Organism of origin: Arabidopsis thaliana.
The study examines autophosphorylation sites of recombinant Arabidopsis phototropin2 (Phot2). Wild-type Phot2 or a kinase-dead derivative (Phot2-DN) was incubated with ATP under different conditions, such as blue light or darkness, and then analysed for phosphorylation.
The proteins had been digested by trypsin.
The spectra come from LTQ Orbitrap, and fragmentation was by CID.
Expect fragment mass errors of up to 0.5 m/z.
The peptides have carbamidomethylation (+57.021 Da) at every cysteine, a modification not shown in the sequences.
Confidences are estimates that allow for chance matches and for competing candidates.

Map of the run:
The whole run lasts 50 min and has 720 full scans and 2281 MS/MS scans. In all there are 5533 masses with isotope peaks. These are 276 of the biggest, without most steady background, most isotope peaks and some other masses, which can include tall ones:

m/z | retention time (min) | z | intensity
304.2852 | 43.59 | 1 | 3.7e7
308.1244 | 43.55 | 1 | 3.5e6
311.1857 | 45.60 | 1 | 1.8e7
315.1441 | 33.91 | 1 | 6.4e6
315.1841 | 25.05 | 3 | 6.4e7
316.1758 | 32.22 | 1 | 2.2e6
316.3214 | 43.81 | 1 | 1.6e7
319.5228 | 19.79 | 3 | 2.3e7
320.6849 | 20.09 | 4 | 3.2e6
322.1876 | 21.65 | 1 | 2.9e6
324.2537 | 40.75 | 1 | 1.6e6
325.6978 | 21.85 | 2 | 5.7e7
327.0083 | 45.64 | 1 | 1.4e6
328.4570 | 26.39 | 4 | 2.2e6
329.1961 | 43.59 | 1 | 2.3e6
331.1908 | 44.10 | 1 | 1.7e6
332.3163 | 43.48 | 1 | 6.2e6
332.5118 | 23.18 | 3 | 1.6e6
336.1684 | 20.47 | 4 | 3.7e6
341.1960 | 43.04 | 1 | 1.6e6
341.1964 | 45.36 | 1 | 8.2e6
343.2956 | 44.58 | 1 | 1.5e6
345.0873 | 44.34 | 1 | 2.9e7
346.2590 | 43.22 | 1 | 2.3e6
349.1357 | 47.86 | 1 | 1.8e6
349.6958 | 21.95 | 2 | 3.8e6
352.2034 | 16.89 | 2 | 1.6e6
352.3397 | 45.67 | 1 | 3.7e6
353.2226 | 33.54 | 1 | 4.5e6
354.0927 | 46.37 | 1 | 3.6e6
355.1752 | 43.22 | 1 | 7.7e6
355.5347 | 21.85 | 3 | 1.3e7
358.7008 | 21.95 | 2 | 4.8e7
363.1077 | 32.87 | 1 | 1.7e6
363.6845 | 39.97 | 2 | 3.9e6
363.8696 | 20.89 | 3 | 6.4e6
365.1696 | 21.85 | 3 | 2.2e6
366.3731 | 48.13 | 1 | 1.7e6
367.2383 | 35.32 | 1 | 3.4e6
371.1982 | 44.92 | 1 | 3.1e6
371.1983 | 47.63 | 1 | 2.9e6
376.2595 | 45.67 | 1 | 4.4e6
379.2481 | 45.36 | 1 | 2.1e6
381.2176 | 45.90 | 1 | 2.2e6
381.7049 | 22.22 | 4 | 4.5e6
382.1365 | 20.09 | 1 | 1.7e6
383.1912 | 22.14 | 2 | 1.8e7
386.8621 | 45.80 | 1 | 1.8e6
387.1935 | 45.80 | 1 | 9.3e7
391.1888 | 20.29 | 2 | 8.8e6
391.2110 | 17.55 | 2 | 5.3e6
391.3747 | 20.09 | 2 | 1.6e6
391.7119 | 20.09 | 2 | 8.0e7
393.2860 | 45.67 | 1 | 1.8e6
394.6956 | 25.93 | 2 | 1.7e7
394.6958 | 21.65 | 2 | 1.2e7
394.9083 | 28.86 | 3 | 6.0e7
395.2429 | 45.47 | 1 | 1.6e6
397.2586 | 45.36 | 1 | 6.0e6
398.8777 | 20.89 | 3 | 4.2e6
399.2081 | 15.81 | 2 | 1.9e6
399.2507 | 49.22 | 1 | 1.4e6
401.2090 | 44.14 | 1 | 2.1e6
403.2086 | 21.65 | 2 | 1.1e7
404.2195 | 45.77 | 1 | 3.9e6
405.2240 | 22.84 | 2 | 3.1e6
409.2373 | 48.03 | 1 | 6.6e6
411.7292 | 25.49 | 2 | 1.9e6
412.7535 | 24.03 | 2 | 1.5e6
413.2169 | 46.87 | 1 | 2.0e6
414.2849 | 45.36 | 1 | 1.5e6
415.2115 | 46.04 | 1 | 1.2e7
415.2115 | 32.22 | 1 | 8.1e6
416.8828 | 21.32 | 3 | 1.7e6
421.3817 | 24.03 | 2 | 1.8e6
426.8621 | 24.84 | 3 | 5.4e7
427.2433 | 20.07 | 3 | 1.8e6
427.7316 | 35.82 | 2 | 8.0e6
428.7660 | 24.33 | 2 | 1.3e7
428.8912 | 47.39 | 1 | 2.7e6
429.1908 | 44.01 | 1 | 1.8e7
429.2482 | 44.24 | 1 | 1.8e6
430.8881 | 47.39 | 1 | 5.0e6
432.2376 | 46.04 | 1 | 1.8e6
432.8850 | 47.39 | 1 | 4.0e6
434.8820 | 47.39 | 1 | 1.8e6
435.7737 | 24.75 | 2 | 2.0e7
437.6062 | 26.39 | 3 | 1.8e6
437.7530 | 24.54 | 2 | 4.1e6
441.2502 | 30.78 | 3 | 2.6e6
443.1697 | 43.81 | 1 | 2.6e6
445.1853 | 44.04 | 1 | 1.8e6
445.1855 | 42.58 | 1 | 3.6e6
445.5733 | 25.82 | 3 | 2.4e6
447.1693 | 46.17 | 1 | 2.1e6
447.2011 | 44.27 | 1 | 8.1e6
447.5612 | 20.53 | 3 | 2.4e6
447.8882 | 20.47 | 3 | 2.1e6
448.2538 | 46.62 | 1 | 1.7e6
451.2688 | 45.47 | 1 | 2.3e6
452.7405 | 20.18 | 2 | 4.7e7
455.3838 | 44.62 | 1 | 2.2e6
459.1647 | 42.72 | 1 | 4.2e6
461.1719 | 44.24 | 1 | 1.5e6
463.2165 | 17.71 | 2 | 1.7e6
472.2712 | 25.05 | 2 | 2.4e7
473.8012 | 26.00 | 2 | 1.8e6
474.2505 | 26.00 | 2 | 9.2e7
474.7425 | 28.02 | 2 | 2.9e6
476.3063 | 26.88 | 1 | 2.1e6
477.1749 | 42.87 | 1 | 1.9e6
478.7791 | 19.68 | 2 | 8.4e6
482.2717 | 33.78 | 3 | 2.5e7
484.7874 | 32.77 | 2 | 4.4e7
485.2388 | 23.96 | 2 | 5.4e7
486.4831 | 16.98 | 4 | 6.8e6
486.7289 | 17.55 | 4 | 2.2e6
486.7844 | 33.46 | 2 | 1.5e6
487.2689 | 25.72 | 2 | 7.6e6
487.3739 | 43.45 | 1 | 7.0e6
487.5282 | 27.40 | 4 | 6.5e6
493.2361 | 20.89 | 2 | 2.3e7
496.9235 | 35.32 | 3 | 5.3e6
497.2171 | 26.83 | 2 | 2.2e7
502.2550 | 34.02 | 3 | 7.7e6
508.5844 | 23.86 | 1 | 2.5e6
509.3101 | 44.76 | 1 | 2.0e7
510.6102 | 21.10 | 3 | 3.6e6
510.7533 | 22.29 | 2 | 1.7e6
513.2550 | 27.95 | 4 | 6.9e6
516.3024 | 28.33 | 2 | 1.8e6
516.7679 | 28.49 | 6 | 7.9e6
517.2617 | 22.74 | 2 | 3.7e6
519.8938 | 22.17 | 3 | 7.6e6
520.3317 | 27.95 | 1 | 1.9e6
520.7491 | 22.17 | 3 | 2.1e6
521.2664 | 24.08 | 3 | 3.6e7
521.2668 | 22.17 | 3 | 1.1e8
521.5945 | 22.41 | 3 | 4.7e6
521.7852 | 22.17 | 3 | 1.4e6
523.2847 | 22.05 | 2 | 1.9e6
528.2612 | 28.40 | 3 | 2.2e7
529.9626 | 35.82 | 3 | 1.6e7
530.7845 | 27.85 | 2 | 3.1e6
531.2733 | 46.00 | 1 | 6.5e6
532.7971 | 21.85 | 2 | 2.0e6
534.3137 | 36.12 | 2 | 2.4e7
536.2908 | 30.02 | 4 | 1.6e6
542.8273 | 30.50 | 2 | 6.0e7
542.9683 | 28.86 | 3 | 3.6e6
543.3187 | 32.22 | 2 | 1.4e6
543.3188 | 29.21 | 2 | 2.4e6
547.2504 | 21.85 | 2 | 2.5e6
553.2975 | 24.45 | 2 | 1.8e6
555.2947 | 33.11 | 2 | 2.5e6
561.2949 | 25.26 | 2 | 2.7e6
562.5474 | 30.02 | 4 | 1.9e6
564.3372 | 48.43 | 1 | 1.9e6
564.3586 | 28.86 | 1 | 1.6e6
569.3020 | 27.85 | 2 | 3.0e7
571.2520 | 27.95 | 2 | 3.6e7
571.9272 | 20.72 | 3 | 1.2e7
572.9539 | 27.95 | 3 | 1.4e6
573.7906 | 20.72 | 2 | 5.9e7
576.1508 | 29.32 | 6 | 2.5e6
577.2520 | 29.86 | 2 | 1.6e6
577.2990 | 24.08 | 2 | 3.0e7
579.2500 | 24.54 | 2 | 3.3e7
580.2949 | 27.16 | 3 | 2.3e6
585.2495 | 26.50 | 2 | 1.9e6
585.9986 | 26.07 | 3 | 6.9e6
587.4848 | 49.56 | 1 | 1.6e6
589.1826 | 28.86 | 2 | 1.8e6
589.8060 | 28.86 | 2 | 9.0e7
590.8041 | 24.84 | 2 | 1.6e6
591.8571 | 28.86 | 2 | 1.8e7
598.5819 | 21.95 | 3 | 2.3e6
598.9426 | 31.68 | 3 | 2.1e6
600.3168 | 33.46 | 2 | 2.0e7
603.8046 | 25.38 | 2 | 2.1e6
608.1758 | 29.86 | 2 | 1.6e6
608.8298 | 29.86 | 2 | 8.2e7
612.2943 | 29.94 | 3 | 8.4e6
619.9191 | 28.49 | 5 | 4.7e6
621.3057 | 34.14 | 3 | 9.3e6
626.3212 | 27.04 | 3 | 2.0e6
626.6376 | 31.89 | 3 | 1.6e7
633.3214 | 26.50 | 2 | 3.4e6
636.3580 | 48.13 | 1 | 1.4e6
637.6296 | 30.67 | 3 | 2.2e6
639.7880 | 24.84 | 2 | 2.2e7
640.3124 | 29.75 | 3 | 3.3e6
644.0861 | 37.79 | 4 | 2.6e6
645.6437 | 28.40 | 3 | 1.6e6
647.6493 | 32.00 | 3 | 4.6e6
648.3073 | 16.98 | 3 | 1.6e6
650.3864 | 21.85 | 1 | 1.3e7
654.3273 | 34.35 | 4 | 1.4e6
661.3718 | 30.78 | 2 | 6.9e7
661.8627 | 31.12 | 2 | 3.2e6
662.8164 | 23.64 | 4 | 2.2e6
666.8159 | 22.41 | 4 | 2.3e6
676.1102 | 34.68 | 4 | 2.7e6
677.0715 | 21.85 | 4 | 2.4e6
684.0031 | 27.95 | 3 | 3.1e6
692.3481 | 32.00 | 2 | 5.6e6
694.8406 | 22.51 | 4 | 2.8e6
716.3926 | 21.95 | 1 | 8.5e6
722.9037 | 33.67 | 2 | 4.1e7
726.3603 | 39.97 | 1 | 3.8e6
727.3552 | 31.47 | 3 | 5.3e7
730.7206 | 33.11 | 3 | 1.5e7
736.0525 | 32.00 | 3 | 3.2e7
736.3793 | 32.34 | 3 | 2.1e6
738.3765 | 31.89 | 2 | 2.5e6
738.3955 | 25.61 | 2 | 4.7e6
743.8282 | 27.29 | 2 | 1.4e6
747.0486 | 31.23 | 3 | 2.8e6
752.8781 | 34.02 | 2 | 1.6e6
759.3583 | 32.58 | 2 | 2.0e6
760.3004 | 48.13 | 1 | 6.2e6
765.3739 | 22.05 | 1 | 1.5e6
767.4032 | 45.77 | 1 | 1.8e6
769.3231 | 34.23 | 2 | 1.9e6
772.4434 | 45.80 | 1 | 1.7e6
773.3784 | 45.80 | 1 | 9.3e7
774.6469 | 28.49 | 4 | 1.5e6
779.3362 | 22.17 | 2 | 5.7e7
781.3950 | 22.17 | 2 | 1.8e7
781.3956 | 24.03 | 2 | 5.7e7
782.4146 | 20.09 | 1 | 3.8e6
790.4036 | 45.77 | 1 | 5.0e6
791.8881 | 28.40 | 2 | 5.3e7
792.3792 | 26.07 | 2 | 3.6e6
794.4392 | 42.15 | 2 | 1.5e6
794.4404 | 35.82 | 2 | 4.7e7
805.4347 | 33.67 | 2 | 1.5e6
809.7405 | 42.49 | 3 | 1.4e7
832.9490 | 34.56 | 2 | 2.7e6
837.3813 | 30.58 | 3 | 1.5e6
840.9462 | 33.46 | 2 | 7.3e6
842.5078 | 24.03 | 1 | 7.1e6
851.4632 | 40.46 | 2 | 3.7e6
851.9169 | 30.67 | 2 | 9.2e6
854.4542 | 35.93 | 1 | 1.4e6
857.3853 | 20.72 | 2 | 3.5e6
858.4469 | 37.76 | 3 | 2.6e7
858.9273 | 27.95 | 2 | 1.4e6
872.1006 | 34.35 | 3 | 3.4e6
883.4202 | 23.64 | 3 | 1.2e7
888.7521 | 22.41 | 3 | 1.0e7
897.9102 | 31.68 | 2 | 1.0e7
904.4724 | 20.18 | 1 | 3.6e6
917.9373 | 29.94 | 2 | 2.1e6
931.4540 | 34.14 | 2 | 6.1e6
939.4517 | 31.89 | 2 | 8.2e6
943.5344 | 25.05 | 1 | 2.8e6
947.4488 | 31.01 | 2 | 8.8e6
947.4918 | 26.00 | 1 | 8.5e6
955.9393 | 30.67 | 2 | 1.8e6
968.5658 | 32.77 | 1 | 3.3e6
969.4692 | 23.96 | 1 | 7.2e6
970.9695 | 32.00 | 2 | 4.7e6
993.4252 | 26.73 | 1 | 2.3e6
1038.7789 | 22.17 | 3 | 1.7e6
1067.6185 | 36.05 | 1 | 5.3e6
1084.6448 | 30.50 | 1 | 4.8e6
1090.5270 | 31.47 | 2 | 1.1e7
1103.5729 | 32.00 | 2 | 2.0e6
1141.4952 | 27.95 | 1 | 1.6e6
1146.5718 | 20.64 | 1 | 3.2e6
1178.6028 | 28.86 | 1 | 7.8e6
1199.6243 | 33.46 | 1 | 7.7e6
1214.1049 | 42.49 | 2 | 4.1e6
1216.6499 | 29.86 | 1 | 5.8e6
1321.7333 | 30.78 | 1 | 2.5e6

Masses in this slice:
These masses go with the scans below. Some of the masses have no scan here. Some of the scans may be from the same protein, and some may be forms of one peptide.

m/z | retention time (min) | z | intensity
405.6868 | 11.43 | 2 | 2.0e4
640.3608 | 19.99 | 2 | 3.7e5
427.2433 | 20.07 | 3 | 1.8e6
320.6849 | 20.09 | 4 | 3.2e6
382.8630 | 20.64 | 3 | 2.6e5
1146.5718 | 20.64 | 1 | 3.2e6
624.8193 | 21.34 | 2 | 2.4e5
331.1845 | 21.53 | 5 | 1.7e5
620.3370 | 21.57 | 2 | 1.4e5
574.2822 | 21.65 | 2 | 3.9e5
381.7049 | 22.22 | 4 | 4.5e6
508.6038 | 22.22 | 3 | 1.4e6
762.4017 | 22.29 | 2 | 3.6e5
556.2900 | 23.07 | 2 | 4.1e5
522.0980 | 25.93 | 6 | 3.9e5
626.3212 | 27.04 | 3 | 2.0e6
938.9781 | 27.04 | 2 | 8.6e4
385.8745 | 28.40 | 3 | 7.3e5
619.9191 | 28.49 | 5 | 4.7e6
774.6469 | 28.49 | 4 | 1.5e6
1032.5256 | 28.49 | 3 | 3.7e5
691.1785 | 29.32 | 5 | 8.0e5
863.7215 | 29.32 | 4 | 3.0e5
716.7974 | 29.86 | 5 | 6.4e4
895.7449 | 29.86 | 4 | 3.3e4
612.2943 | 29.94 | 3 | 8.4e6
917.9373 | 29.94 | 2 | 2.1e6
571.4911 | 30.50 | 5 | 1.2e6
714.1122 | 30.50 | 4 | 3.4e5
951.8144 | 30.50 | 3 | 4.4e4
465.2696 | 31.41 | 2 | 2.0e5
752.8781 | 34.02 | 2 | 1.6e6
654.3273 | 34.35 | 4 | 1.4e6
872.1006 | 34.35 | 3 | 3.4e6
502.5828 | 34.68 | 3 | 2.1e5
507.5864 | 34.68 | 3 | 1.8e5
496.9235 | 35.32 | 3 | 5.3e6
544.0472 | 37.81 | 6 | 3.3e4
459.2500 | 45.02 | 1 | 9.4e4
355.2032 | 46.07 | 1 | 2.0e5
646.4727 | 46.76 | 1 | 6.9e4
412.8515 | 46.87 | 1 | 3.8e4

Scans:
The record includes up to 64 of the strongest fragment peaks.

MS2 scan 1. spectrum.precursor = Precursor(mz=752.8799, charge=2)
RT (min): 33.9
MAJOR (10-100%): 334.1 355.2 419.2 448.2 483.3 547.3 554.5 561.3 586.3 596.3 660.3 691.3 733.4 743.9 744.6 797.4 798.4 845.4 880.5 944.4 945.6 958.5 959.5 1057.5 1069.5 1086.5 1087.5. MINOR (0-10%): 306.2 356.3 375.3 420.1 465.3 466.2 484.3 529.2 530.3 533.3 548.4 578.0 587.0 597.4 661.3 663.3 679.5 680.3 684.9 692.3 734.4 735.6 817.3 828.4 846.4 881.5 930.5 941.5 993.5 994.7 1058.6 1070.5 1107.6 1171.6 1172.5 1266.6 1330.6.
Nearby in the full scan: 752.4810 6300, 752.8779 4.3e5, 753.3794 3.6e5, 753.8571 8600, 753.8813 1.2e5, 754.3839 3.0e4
Likeliest peptide: FWNLFHLQPM[+15.9949]R
P(correct): 0.95
Runners-up: none
Source protein: Phototropin-2 (PHOT2, P93025) (or a close relative)
What each peak is: b8 at 1086.5, y6 at 797.4, b7 at 958.5, y3 at 419.2, y7 at 944.4, b8+i at 1087.5, y4 at 547.3, b6 at 845.4, y5 at 660.3, precursor-17^2 at 744.6, b7+i at 959.5, y9^2 at 586.3, b5-17 at 691.3, precursor-18^2 at 743.9, b4 at 561.3, b2 at 334.1, b3 at 448.2, y7+i at 945.6, y8 at 1057.5, y6+i at 798.4, b8-17 at 1069.5, y9 at 1171.6, y4-18 or y8^2 at 529.2, a5 at 680.3, b6+i at 846.4, a4 at 533.3, a7 at 930.5, a6 at 817.3, b10 at 1330.6, b6-17 at 828.4, b7-17 at 941.5, y9+i at 1172.5, y5+i at 661.3, b5-17+i at 692.3, y4+i at 548.4, y10^2 at 679.5, b8-17+i at 1070.5, a2 at 306.2

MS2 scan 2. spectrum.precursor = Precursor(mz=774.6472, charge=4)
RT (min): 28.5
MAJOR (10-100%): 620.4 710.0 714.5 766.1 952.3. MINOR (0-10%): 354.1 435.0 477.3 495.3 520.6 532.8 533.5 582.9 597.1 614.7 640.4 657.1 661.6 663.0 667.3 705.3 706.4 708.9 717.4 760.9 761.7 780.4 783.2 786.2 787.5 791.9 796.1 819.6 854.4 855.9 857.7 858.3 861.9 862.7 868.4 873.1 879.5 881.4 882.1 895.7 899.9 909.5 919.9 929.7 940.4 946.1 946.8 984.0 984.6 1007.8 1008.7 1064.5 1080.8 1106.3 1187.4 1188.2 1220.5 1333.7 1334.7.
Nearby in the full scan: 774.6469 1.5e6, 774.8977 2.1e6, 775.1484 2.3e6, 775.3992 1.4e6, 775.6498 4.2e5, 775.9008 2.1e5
Likeliest peptide: ELPDANTRPEDLWAAHSKPVYPLPHNK
P(correct): 0.99
Runners-up: none
Source protein: Phototropin-2 (PHOT2, P93025)
What each peak is: b17^2 or y25^3 at 952.3, y6 at 705.3, y23^3 at 881.4, y6+i at 706.4, y7 at 868.4, y12^2 at 708.9, b11-18 at 1220.5, y4 at 495.3, y22^3 at 857.7, y21^3 at 819.6, b14-18^2 at 796.1, y15^2 at 873.1

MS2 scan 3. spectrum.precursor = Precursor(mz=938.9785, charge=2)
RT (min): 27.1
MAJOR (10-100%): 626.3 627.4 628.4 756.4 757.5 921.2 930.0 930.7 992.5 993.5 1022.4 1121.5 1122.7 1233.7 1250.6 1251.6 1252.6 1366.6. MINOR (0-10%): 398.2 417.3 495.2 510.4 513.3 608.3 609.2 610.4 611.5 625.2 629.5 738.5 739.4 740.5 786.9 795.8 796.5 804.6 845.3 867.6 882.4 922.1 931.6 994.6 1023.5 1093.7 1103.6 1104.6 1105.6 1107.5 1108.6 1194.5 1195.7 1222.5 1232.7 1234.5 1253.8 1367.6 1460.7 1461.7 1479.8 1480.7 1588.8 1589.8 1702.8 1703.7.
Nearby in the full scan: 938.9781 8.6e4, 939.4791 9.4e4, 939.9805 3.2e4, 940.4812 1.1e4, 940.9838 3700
Likeliest peptide: IGVQLDGSDHVEPLQNR
P(correct): 0.99
Runners-up: none
Source protein: Phototropin-2 (PHOT2, P93025)
What each peak is: y5 at 627.4, y11 at 1251.6, b12 at 1250.6, precursor-18^2 at 930.0, y6 at 756.4, b11 at 1121.5, y11+i at 1252.6, y8 at 992.5, y5+i at 628.4, b6 at 626.3, b11+i at 1122.7, y12 at 1366.6, y8+i at 993.5, y6+i at 757.5, b10 at 1022.4, y11-18 or b12-17 at 1233.7, y9 at 1107.5, y5-17 at 610.4, b12-18 at 1232.7, y13^2 at 740.5, y12+i at 1367.6, y14^2 at 804.6, y10 at 1194.5, b11-18 at 1103.6, b14 at 1460.7, y13+i at 1480.7, y13 at 1479.8, b15 at 1588.8, y16^2 at 882.4, b10+i at 1023.5, b16 at 1702.8, y9+i at 1108.6, y10+i at 1195.7, a12 at 1222.5, y5-17+i at 611.5, b6-18 at 608.3, y4-17 at 513.3, y3 at 417.3, b4 at 398.2, b16+i at 1703.7

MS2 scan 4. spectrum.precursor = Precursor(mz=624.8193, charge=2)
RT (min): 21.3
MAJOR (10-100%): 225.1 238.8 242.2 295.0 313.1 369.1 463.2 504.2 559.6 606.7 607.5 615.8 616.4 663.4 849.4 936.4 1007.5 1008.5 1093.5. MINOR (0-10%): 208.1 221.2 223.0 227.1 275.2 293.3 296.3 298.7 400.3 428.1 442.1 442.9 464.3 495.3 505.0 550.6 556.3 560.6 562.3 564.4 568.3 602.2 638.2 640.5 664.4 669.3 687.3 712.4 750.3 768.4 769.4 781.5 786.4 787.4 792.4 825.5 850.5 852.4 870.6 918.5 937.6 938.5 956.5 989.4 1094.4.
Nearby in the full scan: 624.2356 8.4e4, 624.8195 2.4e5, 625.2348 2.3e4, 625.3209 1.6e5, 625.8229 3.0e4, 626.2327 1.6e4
Likeliest peptide: IQASGETVGLHH
P(correct): 0.99
Runners-up: none
Source protein: Phototropin-2 (PHOT2, P93025)
What each peak is: y10 at 1007.5, precursor-18^2 at 615.8, y9 at 936.4, y10+i at 1008.5, b3-18 at 295.0, y4 at 463.2, y8 at 849.4, b11 at 1093.5, b2 at 242.2, y6 at 663.4, b2-17 at 225.1, b3 at 313.1, y10^2 at 504.2, b8-18 at 768.4, y5 at 562.3, y2-18 at 275.2, y9+i at 937.6, b8 at 786.4, y10-18 at 989.4, b11+i at 1094.4, y7 at 792.4, b10 at 956.5, y8+i at 850.5, y6+i at 664.4, b7-18 at 669.3, b8+i at 787.4, y9-18 at 918.5, b3-17 at 296.3, y2 at 293.3, b4 at 400.3, y4+i at 464.3, b7 at 687.3

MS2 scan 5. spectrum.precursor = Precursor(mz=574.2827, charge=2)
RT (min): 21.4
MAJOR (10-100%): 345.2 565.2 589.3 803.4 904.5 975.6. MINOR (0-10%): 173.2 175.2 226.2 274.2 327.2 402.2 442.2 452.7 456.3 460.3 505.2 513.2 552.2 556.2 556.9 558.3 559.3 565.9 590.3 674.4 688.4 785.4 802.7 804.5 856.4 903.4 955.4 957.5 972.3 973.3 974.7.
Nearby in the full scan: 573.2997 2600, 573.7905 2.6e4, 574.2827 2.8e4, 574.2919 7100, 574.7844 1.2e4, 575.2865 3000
Likeliest peptide: ATATN[+0.9840]VDEAVR
P(correct): 0.98
Runners-up: none
Source protein: Phototropin-2 (PHOT2, P93025)
What each peak is: precursor-18^2 at 565.2, y5 at 589.3, y7 at 803.4, y8 at 904.5, b4 or y3 at 345.2, y9 at 975.6, y8^2 at 452.7, b6 at 559.3, y6 at 688.4, b10 at 973.3, b10-18 at 955.4, y1 at 175.2, y7+i at 804.5, y2 at 274.2, y5+i at 590.3, b5 at 460.3, b3-18 at 226.2, b2 at 173.2, b7 at 674.4, b5-18 at 442.2, b9-18 at 856.4, y9-18 at 957.5

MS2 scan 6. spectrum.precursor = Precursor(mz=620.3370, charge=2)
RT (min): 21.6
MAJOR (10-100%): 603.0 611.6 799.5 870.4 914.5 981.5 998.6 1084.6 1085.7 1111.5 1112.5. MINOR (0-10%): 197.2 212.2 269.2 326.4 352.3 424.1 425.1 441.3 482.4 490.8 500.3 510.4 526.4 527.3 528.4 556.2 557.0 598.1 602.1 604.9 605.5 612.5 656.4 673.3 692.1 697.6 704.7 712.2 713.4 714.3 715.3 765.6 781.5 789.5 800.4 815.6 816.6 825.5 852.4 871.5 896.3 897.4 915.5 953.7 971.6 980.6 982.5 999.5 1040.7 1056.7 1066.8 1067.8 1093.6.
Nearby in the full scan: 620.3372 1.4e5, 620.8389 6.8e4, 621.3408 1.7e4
Likeliest peptide: KIQASGETVGLH
P(correct): 0.99
Runners-up: none
Source protein: Phototropin-2 (PHOT2, P93025)
What each peak is: precursor-18^2 at 611.6, b11 at 1084.6, y10-17 at 981.5, y9 at 870.4, y8 at 799.5, b11+i at 1085.7, y11 at 1111.5, y10 at 998.6, b9 at 914.5, y11+i at 1112.5, y10-18^2 at 490.8, y7 at 712.2, y10-17+i at 982.5, b10 at 971.6, y3 at 326.4, y8+i at 800.4, b7 at 714.3, y4 at 425.1, y7+i at 713.4, y10-18 at 980.6, y10+i at 999.5, b8 at 815.6, b9-17 at 897.4, b4-17 at 424.1, y2 at 269.2, y5 at 526.4, b3-18 at 352.3, y8-18 at 781.5, b4 at 441.3, b5-18 at 510.4, y9+i at 871.5, b9+i at 915.5, y9-18 at 852.4, b8+i at 816.6, y11-18 at 1093.6, a5 at 500.3

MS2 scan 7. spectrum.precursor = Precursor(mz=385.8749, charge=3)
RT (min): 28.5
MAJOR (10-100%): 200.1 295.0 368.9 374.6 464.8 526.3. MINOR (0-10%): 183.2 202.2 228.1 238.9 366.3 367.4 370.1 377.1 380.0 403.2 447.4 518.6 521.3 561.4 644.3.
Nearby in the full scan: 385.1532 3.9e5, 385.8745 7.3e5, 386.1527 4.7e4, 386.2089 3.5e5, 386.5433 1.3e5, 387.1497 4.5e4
Likeliest peptide: NIFHLQPMR
P(correct): 0.50
Runners-up: NLFHLQPMR (confidence 0.50)
Mass alone cannot separate the I and L versions.
Source protein: Phototropin-2 (PHOT2, P93025) (or a close relative)
What each peak is, assuming the first: y7^2 at 464.8, a2 at 200.1, b2 at 228.1, y3 at 403.2, b6^2 at 377.1, precursor-18^3 at 380.0, y8^2 at 521.3, y5 at 644.3

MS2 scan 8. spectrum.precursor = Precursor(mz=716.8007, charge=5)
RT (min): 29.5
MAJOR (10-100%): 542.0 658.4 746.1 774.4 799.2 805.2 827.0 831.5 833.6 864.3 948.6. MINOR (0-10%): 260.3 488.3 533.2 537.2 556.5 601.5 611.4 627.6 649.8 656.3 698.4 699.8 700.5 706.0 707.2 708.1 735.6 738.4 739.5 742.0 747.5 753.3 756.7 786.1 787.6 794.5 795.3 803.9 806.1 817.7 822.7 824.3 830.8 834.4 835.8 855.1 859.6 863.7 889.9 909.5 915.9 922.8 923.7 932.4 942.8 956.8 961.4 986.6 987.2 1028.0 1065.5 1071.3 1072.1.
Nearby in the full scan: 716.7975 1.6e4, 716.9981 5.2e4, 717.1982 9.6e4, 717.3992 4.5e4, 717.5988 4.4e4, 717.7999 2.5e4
Likeliest peptide: KIQASGETVGLHHFKPIKPLGSGDTGSVHLVELK
P(correct): 0.98
Runners-up: none
Source protein: Phototropin-2 (PHOT2, P93025)
What each peak is: b18^3 at 658.4, y23-18^3 at 827.0, b24^3 at 833.6, y16^2 at 805.2, y10^2 at 542.0, b28^3 at 948.6, b18^2 at 986.6, y6 at 738.4, y2 at 260.3, y5 at 601.5, y6+i at 739.5, y4 at 488.3

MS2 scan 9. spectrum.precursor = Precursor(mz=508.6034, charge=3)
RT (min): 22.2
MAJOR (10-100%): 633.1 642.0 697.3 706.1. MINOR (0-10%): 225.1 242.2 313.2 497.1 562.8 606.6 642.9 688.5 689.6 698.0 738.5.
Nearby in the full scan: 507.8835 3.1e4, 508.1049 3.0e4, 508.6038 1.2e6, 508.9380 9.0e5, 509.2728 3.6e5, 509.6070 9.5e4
Against scan 4, this peptide measures about 275.16 Da heavier. Recurring here: that scan's b2. Shifted by that mass, divided by the ion's charge: that scan's y4 to 738.5 (y6 here), y10^2 to 642.0 (y12^2 here).
Likeliest peptide: IQASGETVGLHHFK
P(correct): 0.90
Runners-up: none
Source protein: Phototropin-2 (PHOT2, P93025)
What each peak is: y12^2 at 642.0, y13-18^2 or y13-17^2 at 697.3, y13^2 at 706.1, y12-18^2 at 633.1, y11^2 at 606.6, b2 at 242.2, b2-17 at 225.1, y6 at 738.5

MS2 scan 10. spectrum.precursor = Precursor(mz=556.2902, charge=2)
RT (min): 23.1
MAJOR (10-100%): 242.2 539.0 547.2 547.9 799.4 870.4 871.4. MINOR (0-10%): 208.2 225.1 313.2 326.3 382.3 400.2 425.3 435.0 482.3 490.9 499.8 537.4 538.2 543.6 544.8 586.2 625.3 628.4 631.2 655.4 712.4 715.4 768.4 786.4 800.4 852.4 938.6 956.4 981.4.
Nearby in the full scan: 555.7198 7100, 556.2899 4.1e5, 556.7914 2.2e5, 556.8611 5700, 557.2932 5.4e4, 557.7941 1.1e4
Compared with scan 6, the neutral mass is about 128.09 Da lighter. The peaks in common include that scan's y3, y4, y7, y8 and y9. Moved by the same mass: scan 6's b4 to 313.2 (b3 here), b9 to 786.4 (b8 here).
Likeliest peptide: IQASGETVGLH
P(correct): 0.99
Runners-up: none
Source protein: Phototropin-2 (PHOT2, P93025)
What each peak is: y9 at 870.4, y8 at 799.4, precursor-18^2 at 547.2, b2 at 242.2, y9+i at 871.4, y7 at 712.4, y10-18^2 at 490.9, b3 at 313.2, b2-17 at 225.1, b8 at 786.4, y3 at 326.3, y10^2 at 499.8, y9-18 at 852.4, y6 at 655.4, b4 at 400.2, b8-18 at 768.4, y8+i at 800.4, y4 at 425.3, b4-18 at 382.3

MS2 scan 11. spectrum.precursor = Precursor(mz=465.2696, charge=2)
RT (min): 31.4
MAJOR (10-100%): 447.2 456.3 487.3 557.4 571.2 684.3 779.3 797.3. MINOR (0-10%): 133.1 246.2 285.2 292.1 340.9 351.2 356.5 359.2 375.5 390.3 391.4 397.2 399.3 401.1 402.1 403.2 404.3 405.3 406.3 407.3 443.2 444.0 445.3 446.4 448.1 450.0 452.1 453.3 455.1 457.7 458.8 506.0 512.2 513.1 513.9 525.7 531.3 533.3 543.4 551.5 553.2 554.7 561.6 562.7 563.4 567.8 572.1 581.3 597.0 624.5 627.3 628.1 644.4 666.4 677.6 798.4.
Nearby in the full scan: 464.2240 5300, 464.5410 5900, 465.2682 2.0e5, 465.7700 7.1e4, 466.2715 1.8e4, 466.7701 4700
Likeliest peptide: EITVQLIN
P(correct): 0.95
Runners-up: none
Source protein: Phototropin-2 (PHOT2, P93025)
What each peak is: b7 at 797.3, precursor-18^2 at 456.3, b6 at 684.3, b5 at 571.2, y4 at 487.3, y3 at 359.2, b4 at 443.2, y1 at 133.1, y2 at 246.2, b6-18 at 666.4, b4+i at 444.0, b5+i at 572.1, b7+i at 798.4

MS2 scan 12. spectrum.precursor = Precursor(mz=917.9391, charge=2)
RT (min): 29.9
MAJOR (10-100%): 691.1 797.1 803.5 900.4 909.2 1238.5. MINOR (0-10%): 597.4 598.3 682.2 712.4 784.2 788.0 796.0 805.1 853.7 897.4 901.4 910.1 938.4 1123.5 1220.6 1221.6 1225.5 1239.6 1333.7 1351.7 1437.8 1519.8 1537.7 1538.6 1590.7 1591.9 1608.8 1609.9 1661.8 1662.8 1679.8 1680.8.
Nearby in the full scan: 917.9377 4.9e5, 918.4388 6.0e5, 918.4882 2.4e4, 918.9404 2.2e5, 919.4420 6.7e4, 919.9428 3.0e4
Likeliest peptide: ELPDANTRPEDLWAAH
P(correct): 0.99
Runners-up: none
Source protein: Phototropin-2 (PHOT2, P93025)
What each peak is: precursor-18^2 at 909.2, y14^2 at 797.1, y12^2 at 691.1, b11 at 1238.5, b15 at 1679.8, b15+i at 1680.8, y5 at 597.4, b15-18 at 1661.8, b11-18 at 1220.6, b11+i at 1239.6, b13 at 1537.7, b14+i at 1609.9, b14 at 1608.8, y8 at 938.4, b8 at 897.4, b12 at 1351.7, y5+i at 598.3, b14-18 at 1590.7, b13+i at 1538.6, y6 at 712.4, b10 at 1123.5

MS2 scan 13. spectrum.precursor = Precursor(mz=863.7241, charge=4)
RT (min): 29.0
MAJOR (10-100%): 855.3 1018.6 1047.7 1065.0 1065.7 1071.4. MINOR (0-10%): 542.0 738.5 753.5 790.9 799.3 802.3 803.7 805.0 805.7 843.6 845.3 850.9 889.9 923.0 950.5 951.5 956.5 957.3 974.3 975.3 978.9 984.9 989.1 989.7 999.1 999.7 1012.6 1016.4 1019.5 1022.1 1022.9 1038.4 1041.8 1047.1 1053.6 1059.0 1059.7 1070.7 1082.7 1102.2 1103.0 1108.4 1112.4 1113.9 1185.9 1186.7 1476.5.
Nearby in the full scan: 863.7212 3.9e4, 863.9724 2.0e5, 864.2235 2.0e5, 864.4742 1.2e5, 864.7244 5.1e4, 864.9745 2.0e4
Likeliest peptide: IQASGETVGLHHFKPIKPLGSGDTGSVHLVELK
P(correct): 0.98
Runners-up: none
Source protein: Phototropin-2 (PHOT2, P93025)
What each peak is: y10-17 or a11 at 1065.7, b31^3 or y31-18^3 at 1065.0, b19-18^2 or y29^3 at 1018.6, b10 at 956.5, y19^2 at 974.3, b30^3 at 1022.1, y10 at 1082.7, b23^2 at 1185.9, b23^3 at 790.9, b14^2 at 753.5, b10+i at 957.3

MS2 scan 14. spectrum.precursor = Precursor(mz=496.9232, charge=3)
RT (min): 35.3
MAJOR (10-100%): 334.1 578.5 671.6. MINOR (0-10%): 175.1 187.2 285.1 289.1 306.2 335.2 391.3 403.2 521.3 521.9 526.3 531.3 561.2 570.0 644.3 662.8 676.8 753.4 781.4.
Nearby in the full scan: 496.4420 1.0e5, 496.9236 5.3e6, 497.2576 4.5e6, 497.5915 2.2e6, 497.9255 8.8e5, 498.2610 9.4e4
Against scan 1, the neutral mass is about 16.00 Da lighter. The peaks in common include that scan's b2. Moved by the same mass, divided by the ion's charge: that scan's y3 to 403.2, y4 to 531.3, y5 to 644.3, y6 to 781.4, y9^2 to 578.5.
Likeliest peptide: FWNLFHLQPMR
P(correct): 0.95
Runners-up: none
Source protein: Phototropin-2 (PHOT2, P93025) (or a close relative)
What each peak is: y9^2 at 578.5, y10^2 at 671.6, b2 at 334.1, y8^2 at 521.3, y3 at 403.2, y5 at 644.3, y1 at 175.1, y6^2 at 391.3, y4 at 531.3, y6 at 781.4

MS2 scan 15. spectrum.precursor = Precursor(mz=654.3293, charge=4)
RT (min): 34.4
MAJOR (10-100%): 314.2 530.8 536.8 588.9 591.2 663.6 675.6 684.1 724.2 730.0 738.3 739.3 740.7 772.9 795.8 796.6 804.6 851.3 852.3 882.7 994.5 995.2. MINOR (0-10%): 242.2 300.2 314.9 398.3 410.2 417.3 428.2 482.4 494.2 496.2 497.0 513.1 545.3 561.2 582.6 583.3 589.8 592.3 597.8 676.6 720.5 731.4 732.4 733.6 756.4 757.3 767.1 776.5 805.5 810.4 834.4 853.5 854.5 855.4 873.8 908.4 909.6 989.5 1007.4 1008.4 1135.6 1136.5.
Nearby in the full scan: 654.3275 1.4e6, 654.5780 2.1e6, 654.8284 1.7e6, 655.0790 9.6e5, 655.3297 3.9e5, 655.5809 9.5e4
Against scan 3, the neutral mass is about 737.35 Da heavier. Recurring here: that scan's y3, y6, y13^2, y14^2 and y16^2. Moved by the same mass: that scan's b4 to 1135.6 (b10 here).
Likeliest peptide: GELQYFIGVQLDGSDHVEPLQNR
P(correct): 0.99
Runners-up: none
Source protein: Phototropin-2 (PHOT2, P93025)
What each peak is: y12^2 at 684.1, y13^2 at 740.7, y19^3 at 730.0, y14^2 at 804.6, y16^3 at 588.9, y18^3 at 675.6, y14^3 at 536.8, b7 at 851.3, b6 at 738.3, y16^2 at 882.7, b5 at 591.2, b7+i at 852.3, b18^2 at 994.5, y5^2 at 314.2, b6+i at 739.3, y21^3 at 810.4, y6 at 756.4, y13-18^2 at 731.4, b4 at 428.2, b9 at 1007.4, b5+i at 592.3, b10 at 1135.6, y3 at 417.3, b9+i at 1008.4, b10+i at 1136.5, y6+i at 757.3, b8 at 908.4, b3 at 300.2, b7-17 at 834.4, b9-18 at 989.5, b4-18 at 410.2, y10^2 at 597.8

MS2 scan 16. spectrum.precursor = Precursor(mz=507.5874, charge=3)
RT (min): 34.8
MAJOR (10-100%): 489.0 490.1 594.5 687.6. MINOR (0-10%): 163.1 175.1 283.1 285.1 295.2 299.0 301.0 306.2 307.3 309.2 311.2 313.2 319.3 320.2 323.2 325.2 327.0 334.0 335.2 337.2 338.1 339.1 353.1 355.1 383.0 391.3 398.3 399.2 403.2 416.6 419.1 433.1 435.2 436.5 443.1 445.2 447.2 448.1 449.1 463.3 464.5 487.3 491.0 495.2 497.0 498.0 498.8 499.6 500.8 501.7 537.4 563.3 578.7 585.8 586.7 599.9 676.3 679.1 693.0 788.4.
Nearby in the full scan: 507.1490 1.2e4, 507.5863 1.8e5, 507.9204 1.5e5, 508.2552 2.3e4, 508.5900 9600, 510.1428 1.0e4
Likeliest peptide: FWNIFHLQPM[+31.9898]R
P(correct): 0.45
Runners-up: FWNLFHLQPM[+31.9898]R (confidence 0.45)
Mass alone cannot separate the I and L versions.
Source protein: Phototropin-2 (PHOT2, P93025) (or a close relative)
What each peak is, assuming the first: y9^2 at 594.5, y10^2 at 687.6, b2 at 334.0, y8^2 at 537.4, y2 at 338.1, a2 at 306.2, y3 at 435.2, y4 at 563.3, y5 at 676.3, y1 at 175.1

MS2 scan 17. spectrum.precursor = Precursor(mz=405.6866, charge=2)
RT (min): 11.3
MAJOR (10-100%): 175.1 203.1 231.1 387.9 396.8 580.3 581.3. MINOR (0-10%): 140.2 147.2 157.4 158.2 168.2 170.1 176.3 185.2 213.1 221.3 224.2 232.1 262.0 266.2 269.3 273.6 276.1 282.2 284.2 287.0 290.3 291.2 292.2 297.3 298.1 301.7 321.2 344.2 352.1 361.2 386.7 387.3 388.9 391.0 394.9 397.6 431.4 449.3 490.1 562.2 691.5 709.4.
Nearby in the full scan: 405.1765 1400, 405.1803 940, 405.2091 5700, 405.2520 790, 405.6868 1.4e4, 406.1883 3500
Likeliest peptide: TEMQSSK
P(correct): 0.99
Runners-up: none
Source protein: Phototropin-2 (PHOT2, P93025)
What each peak is: y5 at 580.3, b2 at 231.1, precursor-18^2 at 396.8, a2 at 203.1, y5+i at 581.3, y4 at 449.3, y3 at 321.2, y6 at 709.4

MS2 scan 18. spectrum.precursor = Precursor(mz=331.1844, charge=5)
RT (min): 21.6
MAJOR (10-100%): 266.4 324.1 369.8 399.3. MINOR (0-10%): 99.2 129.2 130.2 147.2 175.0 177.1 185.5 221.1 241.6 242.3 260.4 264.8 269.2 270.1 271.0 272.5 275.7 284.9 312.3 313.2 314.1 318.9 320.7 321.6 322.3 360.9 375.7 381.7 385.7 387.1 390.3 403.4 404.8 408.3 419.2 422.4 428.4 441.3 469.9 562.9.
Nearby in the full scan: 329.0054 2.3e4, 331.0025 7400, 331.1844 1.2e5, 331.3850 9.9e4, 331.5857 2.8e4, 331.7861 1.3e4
Likeliest peptide: KIQASGETVGLHHFK
P(correct): 0.99
Runners-up: none
Source protein: Phototropin-2 (PHOT2, P93025)
What each peak is: y6^2 or y10-18^3 at 369.8, b8-18^2 at 399.3, y11^3 at 404.8, b8^2 at 408.3, b5^2 at 264.8

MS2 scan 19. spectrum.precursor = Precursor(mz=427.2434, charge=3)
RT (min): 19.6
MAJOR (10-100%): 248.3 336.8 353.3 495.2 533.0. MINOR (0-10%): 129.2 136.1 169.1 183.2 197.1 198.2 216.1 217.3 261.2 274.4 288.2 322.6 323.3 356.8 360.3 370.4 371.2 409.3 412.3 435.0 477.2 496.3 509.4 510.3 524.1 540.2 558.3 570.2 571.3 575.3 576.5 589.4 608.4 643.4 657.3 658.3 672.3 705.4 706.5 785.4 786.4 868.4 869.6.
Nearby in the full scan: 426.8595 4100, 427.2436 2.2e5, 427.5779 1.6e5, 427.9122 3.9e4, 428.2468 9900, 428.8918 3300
Compared with scan 2, this peptide measures about 1815.85 Da lighter. Shared peaks include scan 2's y4, y6 and y7.
Likeliest peptide: SKPVYPLPHNK
P(correct): 0.99
Runners-up: none
Source protein: Phototropin-2 (PHOT2, P93025)
What each peak is: y9^2 at 533.0, y4 at 495.2, b6^2 at 336.8, y6^2 at 353.3, y4^2 at 248.3, y4+i at 496.3, y6 at 705.4, b2 at 216.1, b5 at 575.3, y7 at 868.4, b7 at 785.4, b5+i at 576.5, y6+i at 706.5, y4-18 at 477.2, y2 at 261.2, b7+i at 786.4, y7+i at 869.6

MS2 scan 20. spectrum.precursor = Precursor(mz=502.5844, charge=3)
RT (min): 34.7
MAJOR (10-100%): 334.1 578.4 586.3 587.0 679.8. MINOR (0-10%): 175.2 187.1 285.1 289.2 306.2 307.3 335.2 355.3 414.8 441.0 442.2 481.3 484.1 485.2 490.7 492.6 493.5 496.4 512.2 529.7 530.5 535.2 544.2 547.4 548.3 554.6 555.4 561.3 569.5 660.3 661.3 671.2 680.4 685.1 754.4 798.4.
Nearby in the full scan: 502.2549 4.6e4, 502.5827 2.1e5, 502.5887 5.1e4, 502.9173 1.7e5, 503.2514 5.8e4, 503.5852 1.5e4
Likeliest peptide: FWNIFHLQ[+0.9840]P[+15.9949]MR
P(correct): 0.35
Runners-up: FWNIFHLQ[+0.9840]PM[+15.9949]R (confidence 0.30); FWNLFHLQ[+0.9840]PM[+15.9949]R (confidence 0.30)
Source protein: Phototropin-2 (PHOT2, P93025) (or a close relative)
What each peak is, assuming the first: y9^2 at 587.0, b2 at 334.1, y10^2 at 679.8, y2 at 306.2, y8^2 at 529.7, y1 at 175.2, y5 at 661.3, y4 at 548.3

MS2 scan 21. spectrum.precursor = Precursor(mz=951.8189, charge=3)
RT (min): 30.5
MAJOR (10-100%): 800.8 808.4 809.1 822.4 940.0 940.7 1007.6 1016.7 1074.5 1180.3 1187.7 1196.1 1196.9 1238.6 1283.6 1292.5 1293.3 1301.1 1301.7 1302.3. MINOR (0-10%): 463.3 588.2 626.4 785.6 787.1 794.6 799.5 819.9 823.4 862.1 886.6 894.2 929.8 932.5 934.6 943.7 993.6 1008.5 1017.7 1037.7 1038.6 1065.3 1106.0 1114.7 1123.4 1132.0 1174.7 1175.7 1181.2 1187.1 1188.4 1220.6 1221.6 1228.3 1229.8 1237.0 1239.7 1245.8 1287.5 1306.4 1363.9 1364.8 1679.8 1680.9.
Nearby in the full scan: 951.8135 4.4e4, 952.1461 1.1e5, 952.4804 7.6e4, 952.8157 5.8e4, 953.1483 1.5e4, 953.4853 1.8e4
Compared with scan 2, this peptide measures about 242.12 Da lighter. Moved by the same mass, divided by the ion's charge: that scan's y6 to 463.3 (y4 here), y7 to 626.4 (y5 here), y23^3 to 800.8 (y21^3 here).
Likeliest peptide: ELPDANTRPEDLWAAHSKPVYPLPH
P(correct): 0.90
Runners-up: none
Source protein: Phototropin-2 (PHOT2, P93025)
What each peak is: b23-18^2 at 1292.5, b23^2 at 1301.1, y21^3 at 800.8, b11 at 1238.6, b18-18^2 at 1007.6, b21^2 at 1196.1, y7 at 822.4, b18^2 at 1016.7, y14^2 at 808.4, b11-18 at 1220.6, y9 at 1037.7, y10 at 1174.7, y7+i at 823.4, b10 at 1123.4, y23^2 at 1306.4, b15 at 1679.8, y11 at 1245.8, y5 at 626.4, y4 at 463.3, b19^2 at 1065.3, b15+i at 1680.9, b20^2 at 1114.7, b11+i at 1239.7, y10+i at 1175.7

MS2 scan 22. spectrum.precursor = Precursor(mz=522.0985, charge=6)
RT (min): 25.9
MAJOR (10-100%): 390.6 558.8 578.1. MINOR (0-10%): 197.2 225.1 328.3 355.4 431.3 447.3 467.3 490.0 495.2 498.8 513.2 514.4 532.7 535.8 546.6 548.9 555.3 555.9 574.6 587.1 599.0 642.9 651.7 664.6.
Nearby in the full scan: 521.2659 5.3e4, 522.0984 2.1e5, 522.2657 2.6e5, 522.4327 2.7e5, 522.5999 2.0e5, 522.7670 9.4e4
Likeliest peptide: ELPDANTRPEDLW[+31.9898]AAHSKPVYPLPHNK
P(correct): 0.25
Runners-up: none
Source protein: Phototropin-2 (PHOT2, P93025), if the peptide is right
What each peak is: y9^2 at 532.7, b2-18 at 225.1

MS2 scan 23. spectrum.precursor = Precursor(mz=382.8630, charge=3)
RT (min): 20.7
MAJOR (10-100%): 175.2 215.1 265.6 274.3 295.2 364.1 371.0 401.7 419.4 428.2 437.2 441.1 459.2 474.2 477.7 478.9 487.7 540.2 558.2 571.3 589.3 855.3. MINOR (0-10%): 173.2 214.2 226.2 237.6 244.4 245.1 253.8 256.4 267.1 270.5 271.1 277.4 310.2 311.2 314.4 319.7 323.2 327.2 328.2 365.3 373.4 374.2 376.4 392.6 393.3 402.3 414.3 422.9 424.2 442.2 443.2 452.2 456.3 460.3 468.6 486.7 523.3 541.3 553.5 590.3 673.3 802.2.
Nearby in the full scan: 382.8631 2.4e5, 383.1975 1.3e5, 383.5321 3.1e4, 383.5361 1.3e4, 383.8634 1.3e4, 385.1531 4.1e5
Relative to scan 5, the neutral mass is about 0.98 Da lighter. Recurring here: scan 5's y1, y2, y5 and y8^2.
Likeliest peptide: ATATNVDEAVR
P(correct): 0.99
Runners-up: none
Source protein: Phototropin-2 (PHOT2, P93025)
What each peak is: y5 at 589.3, y4 at 474.2, b5 at 459.2, b9-18^2 at 428.2, y2 at 274.3, y5^2 at 295.2, y1 at 175.2, y7^2 or b8^2 at 401.7, b10-18^2 at 477.7, b6 at 558.2, y9^2 at 487.7, b5-18 at 441.1, b9^2 at 437.2, y5-18 at 571.3, b6-18 at 540.2, b9-18 at 855.3, b8-18^2 or y7-18^2 at 392.6, b7 at 673.3, b3-18 at 226.2, y8^2 at 452.2, b5+i at 460.3, b10^2 at 486.7, y5+i at 590.3, y4-18 at 456.3

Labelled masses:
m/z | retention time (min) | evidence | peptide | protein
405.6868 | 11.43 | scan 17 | TEMQSSK | PHOT2
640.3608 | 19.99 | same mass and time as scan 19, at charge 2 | SKPVYPLPHNK | PHOT2
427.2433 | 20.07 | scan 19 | SKPVYPLPHNK | PHOT2
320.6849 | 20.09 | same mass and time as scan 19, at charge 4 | SKPVYPLPHNK | PHOT2
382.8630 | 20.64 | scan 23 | ATATNVDEAVR | PHOT2
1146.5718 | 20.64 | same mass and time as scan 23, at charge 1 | ATATNVDEAVR | PHOT2
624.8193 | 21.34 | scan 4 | IQASGETVGLHH | PHOT2
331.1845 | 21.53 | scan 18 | KIQASGETVGLHHFK | PHOT2
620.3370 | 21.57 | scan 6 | KIQASGETVGLH | PHOT2
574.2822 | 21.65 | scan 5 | ATATN[+0.9840]VDEAVR | PHOT2
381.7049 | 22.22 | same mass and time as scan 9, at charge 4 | IQASGETVGLHHFK | PHOT2
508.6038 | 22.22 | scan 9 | IQASGETVGLHHFK | PHOT2
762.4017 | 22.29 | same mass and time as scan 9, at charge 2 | IQASGETVGLHHFK | PHOT2
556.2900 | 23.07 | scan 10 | IQASGETVGLH | PHOT2
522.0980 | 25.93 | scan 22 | ELPDANTRPEDLW[+31.9898]AAHSKPVYPLPHNK (only a guess) | PHOT2, if the peptide is right
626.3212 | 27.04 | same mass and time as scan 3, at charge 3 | IGVQLDGSDHVEPLQNR | PHOT2
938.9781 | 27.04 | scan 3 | IGVQLDGSDHVEPLQNR | PHOT2
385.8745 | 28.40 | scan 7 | NIFHLQPMR (I or L uncertain) | PHOT2 (or a close relative)
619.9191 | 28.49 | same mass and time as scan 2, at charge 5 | ELPDANTRPEDLWAAHSKPVYPLPHNK | PHOT2
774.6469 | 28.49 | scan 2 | ELPDANTRPEDLWAAHSKPVYPLPHNK | PHOT2
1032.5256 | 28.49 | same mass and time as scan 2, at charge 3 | ELPDANTRPEDLWAAHSKPVYPLPHNK | PHOT2
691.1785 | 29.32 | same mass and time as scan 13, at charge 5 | IQASGETVGLHHFKPIKPLGSGDTGSVHLVELK | PHOT2
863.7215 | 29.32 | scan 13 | IQASGETVGLHHFKPIKPLGSGDTGSVHLVELK | PHOT2
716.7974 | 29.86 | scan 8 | KIQASGETVGLHHFKPIKPLGSGDTGSVHLVELK | PHOT2
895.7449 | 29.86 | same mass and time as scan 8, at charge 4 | KIQASGETVGLHHFKPIKPLGSGDTGSVHLVELK | PHOT2
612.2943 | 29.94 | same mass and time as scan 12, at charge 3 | ELPDANTRPEDLWAAH | PHOT2
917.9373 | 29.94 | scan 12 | ELPDANTRPEDLWAAH | PHOT2
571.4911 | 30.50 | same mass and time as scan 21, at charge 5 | ELPDANTRPEDLWAAHSKPVYPLPH | PHOT2
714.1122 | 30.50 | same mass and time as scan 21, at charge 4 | ELPDANTRPEDLWAAHSKPVYPLPH | PHOT2
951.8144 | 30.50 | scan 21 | ELPDANTRPEDLWAAHSKPVYPLPH | PHOT2
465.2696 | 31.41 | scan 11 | EITVQLIN | PHOT2
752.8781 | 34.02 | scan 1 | FWNLFHLQPM[+15.9949]R | PHOT2 (or a close relative)
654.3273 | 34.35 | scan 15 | GELQYFIGVQLDGSDHVEPLQNR | PHOT2
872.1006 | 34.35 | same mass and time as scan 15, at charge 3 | GELQYFIGVQLDGSDHVEPLQNR | PHOT2
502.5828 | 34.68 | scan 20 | FWNIFHLQ[+0.9840]P[+15.9949]MR (site uncertain) | PHOT2 (or a close relative)
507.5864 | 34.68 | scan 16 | FWNIFHLQPM[+31.9898]R (I or L uncertain) | PHOT2 (or a close relative)
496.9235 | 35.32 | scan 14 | FWNLFHLQPMR | PHOT2 (or a close relative)
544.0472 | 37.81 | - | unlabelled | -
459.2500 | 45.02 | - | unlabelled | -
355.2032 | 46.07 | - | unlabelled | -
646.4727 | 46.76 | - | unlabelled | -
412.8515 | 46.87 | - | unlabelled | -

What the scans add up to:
- Scans 1, 2, 3, 4, 5, 6, 7, 8, 9, 10, 11, 12, 13, 14, 15, 16, 17, 18, 19, 20, 21 and 23: 19 peptides of Phototropin-2 (PHOT2, P93025). These scans cover residues 451-458, 466-476, 480-502, 507-513, 517-554 and 564-597 of its 915 residues. 3 of the peptides could also come from a close relative. Scan 22 may belong here too.